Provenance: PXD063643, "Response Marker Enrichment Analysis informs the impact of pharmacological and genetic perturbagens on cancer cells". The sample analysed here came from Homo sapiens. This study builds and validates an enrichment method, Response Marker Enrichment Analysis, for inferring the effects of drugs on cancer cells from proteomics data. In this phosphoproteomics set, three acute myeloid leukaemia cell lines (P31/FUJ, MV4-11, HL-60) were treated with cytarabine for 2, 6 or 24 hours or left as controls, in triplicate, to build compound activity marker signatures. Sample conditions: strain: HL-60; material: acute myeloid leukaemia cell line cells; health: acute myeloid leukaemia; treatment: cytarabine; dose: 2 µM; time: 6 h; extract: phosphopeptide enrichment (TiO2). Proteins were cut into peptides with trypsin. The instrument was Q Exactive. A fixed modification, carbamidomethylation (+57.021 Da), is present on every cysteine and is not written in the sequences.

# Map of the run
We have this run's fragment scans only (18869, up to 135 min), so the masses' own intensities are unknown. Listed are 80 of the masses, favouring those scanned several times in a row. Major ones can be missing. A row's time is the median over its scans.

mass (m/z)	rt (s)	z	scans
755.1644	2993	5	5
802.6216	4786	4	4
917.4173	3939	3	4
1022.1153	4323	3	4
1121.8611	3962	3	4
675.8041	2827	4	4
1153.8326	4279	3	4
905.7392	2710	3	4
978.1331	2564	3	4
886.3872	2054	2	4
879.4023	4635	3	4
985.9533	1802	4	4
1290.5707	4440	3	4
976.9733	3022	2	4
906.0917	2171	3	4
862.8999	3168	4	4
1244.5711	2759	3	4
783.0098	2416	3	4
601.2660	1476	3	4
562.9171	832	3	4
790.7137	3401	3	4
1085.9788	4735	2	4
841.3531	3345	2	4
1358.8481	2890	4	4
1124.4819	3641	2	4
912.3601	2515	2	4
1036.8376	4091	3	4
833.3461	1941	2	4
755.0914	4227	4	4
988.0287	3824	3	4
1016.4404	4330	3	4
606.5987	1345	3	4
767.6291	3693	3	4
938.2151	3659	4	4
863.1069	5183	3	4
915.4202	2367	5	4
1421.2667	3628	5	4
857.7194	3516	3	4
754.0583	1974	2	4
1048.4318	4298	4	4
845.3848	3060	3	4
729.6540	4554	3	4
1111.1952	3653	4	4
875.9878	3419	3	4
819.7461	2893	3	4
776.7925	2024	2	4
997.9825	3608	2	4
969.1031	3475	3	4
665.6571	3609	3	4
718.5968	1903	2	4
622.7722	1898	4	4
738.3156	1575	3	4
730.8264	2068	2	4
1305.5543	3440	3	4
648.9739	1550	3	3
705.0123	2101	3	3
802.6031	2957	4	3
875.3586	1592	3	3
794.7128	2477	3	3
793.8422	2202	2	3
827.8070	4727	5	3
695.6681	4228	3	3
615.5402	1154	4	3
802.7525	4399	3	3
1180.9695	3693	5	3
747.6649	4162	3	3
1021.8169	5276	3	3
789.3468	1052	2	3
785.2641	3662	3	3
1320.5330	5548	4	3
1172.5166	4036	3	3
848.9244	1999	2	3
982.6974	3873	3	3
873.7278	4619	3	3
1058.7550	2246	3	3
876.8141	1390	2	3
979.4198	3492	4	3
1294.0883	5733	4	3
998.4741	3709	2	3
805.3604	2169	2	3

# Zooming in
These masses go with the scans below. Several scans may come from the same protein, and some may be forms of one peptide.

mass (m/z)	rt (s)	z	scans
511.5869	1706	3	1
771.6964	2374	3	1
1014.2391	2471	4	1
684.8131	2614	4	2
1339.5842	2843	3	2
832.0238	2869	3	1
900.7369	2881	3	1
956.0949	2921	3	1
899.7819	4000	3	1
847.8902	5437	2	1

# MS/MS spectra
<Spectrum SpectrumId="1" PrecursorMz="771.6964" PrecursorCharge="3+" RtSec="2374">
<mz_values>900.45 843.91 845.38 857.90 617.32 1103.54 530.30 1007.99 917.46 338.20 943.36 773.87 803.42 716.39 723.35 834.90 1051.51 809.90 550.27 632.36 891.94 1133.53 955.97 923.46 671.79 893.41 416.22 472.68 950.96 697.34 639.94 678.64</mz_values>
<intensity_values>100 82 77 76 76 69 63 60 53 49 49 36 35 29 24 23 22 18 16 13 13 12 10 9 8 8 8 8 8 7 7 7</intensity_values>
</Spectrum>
Possible peptides:
1. LSSQIS(ph)AGEEKWNSVSPASAGK (0.99)
From: Protein LYRIC (MTDH, Q86UE4)
What each peak is: 530.30 (y(6)), 617.32 (y(7) +S), 716.39 (y(8) +V), 803.42 (y(9) +S), 917.46 (y(10) +N), 1103.54 (y(11) +W), 773.87 (y(15)^2), 416.22 (b(4)), 900.45 (y(10)-NH3), 843.91 (y(17)-H3PO4^2), 1007.99 (y(20)-H3PO4^2), 1051.51 (y(21)-H3PO4^2), 891.94 (b(17)-H3PO4^2)

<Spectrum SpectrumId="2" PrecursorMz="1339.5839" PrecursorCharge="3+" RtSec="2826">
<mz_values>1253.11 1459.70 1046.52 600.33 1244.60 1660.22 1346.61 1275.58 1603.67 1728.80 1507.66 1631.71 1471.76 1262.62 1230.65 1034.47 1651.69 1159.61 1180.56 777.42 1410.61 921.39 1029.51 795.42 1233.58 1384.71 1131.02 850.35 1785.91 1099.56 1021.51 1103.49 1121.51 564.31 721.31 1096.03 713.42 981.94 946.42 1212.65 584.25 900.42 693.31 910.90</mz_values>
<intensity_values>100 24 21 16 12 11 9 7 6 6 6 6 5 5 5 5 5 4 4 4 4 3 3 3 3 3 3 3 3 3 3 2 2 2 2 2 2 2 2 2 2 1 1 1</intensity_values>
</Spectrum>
Possible peptides:
1. LKN(deam)GFPHPEPDCNPS(ph)EAASEESNSEIEQEIPVEQK (0.60)
From: Nucleolar RNA helicase 2 (DDX21, Q9NR30), if the peptide is right
What each peak is: 600.33 (y(5)), 713.42 (y(6) +I), 1099.56 (y(9) +EQE), 1212.65 (y(10) +I), 795.42 (b(7)), 1021.51 (b(9) +PE), 1233.58 (b(11) +PD), 1507.66 (b(13) +CN), 1410.61 (b(26)-H3PO4^2), 1603.67 (b(29)-H3PO4^2), 1660.22 (b(30)-H3PO4^2)

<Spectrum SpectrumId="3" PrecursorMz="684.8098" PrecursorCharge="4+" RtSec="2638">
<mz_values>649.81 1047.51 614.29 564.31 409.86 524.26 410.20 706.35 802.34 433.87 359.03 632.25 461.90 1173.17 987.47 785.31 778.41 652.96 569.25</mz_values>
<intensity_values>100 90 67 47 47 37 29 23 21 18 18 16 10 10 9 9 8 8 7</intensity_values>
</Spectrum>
Possible peptides: no reliable match

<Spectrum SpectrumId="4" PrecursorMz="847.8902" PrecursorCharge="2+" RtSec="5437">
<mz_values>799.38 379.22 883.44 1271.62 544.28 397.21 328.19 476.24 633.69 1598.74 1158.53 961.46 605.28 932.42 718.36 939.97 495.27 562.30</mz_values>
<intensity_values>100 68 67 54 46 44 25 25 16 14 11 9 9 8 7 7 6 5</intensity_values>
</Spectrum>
Possible peptides:
1. T(ph)PLGRIDQENNETK (0.60)
From: Zinc finger protein 250 (ZNF250, P15622), if the peptide is right
What each peak is: 605.28 (b(5)), 718.36 (b(6) +I), 961.46 (b(8) +DQ)

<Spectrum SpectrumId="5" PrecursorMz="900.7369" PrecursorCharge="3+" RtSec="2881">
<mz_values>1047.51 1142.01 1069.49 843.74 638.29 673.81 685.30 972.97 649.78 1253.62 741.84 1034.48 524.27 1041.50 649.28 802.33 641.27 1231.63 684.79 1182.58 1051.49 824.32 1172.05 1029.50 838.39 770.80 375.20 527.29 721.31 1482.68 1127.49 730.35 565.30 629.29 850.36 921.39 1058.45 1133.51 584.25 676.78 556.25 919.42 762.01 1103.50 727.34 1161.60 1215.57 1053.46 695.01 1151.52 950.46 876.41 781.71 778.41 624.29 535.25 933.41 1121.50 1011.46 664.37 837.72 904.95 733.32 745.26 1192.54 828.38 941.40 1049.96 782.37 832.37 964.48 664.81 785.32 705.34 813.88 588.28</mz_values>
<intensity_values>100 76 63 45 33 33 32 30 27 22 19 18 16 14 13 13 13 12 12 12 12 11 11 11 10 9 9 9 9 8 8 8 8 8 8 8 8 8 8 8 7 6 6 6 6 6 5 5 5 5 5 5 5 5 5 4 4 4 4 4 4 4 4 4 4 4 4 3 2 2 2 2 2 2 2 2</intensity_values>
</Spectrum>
Possible peptides:
1. FPSETTFMQEFGDLKT(ph)EEQVQK selected as M+1 (0.40)
From: Chromodomain-helicase-DNA-binding protein 7 (CHD7, Q9P2D1), if the peptide is right
What each peak is: 1069.49 (y(8)), 535.25 (y(8)^2), 1182.58 (y(9) +L), 941.40 (b(8)), 1051.49 (y(8)-H2O)

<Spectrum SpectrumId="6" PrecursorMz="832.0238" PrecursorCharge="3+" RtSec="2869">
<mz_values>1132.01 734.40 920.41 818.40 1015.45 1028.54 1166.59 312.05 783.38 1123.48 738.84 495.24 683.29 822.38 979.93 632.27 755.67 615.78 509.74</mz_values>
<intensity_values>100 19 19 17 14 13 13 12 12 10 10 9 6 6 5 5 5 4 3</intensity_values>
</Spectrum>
Possible peptides:
1. APAGQEEPGT(ph)PPSS(ph)PLSAEQLDR (0.45)
2. APAGQEEPGT(ph)PPS(ph)SPLSAEQLDR (0.10)
The doubt is over which residue is modified.
From: Uracil-DNA glycosylase (UNG, P13051), if the peptide is right
What each peak is (first sequence): 818.40 (y(7)), 1028.54 (y(9) +PL), 738.84 (y(13)^2), 683.29 (b(7)), 920.41 (b(10)-H3PO4)

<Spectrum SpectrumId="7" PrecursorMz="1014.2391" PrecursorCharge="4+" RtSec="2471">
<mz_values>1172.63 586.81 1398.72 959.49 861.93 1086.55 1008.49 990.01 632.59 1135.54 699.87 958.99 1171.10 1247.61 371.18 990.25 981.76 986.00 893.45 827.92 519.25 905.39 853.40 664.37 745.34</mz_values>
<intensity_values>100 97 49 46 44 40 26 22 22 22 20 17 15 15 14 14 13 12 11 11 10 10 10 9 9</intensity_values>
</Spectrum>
Possible peptides:
1. LEQPEEDKYSKPTAPAPSAPPS(ph)PSAPEPPKADLFEQK (0.50)
2. LEQPEEDKYSKPTAPAPSAPPSPS(ph)APEPPKADLFEQK (0.10)
The doubt is over which residue is modified.
From: Protein AF-17 (MLLT6, P55198), if the peptide is right
What each peak is (first sequence): 664.37 (y(5)), 1172.63 (y(10)), 586.81 (y(10)^2), 1398.72 (y(12) +PE), 699.87 (y(12)^2), 1135.54 (y(21)^2), 861.93 (y(16)-H3PO4^2), 958.99 (y(18)-H3PO4^2), 1086.55 (y(21)-H3PO4^2)

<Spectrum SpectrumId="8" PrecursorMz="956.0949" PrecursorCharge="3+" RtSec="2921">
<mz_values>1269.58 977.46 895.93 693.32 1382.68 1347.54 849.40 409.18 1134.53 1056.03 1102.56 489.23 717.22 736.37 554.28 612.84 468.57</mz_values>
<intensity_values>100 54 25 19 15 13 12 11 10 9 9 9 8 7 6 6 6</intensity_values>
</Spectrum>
Possible peptides:
1. HSTPHAAFQPNS(ph)QIGEEMSQNSFIK selected as M+1 (0.60)
From: Apoptotic chromatin condensation inducer in the nucleus (ACIN1, Q9UKV3), if the peptide is right
What each peak is: 1269.58 (y(11)), 1382.68 (y(12) +I), 849.40 (b(8)), 977.46 (b(9) +Q), 489.23 (b(9)^2), 895.93 (y(16)-H3PO4^2), 693.32 (b(13)-H3PO4^2)

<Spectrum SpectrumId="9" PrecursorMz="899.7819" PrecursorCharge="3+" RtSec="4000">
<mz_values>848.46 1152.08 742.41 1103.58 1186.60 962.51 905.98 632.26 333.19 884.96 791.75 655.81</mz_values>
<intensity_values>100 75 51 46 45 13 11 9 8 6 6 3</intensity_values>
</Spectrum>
Possible peptides:
1. NIPS(ph)PGQLDPDTRIPVINLEDGTR (0.90)
From: Chromodomain-helicase-DNA-binding protein 7 (CHD7, Q9P2D1)
What each peak is: 333.19 (y(3) +GTR), 742.41 (y(13)^2), 848.46 (y(15)^2 +PD), 905.98 (y(16)^2 +D), 962.51 (y(17)^2 +L), 1103.58 (y(20)^2 +PGQ), 1186.60 (y(22)-H3PO4^2)

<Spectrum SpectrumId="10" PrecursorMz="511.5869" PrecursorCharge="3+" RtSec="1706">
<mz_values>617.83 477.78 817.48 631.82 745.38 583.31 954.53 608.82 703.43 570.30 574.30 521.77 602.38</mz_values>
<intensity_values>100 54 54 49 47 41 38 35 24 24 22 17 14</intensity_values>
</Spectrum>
Possible peptides:
1. SLS(ph)PNHNTLQTLK (0.98)
From: E3 ubiquitin-protein ligase MYCBP2 (MYCBP2, O75592)
What each peak is: 602.38 (y(5)), 703.43 (y(6) +T), 817.48 (y(7) +N), 954.53 (y(8) +H), 477.78 (y(8)^2), 583.31 (y(10)^2 +PN), 617.83 (y(11)-H3PO4^2)

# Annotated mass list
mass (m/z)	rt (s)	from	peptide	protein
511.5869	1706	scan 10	SLS(ph)PNHNTLQTLK	MYCBP2
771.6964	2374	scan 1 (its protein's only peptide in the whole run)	LSSQIS(ph)AGEEKWNSVSPASAGK	MTDH (rests on one peptide)
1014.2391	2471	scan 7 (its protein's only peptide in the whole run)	LEQPEEDKYSKPTAPAPSAPPS(ph)PSAPEPPKADLFEQK (only a guess)	MLLT6, if the peptide is right (rests on one peptide)
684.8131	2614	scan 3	unknown	-
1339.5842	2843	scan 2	LKN(deam)GFPHPEPDCNPS(ph)EAASEESNSEIEQEIPVEQK (uncertain)	DDX21, if the peptide is right
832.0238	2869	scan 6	APAGQEEPGT(ph)PPSS(ph)PLSAEQLDR (only a guess)	UNG, if the peptide is right
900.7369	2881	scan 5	FPSETTFMQEFGDLKT(ph)EEQVQK selected as M+1 (only a guess)	CHD7, if the peptide is right
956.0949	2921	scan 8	HSTPHAAFQPNS(ph)QIGEEMSQNSFIK selected as M+1 (uncertain)	ACIN1, if the peptide is right
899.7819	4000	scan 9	NIPS(ph)PGQLDPDTRIPVINLEDGTR	CHD7
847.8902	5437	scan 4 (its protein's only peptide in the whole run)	T(ph)PLGRIDQENNETK (uncertain)	ZNF250, if the peptide is right (rests on one peptide)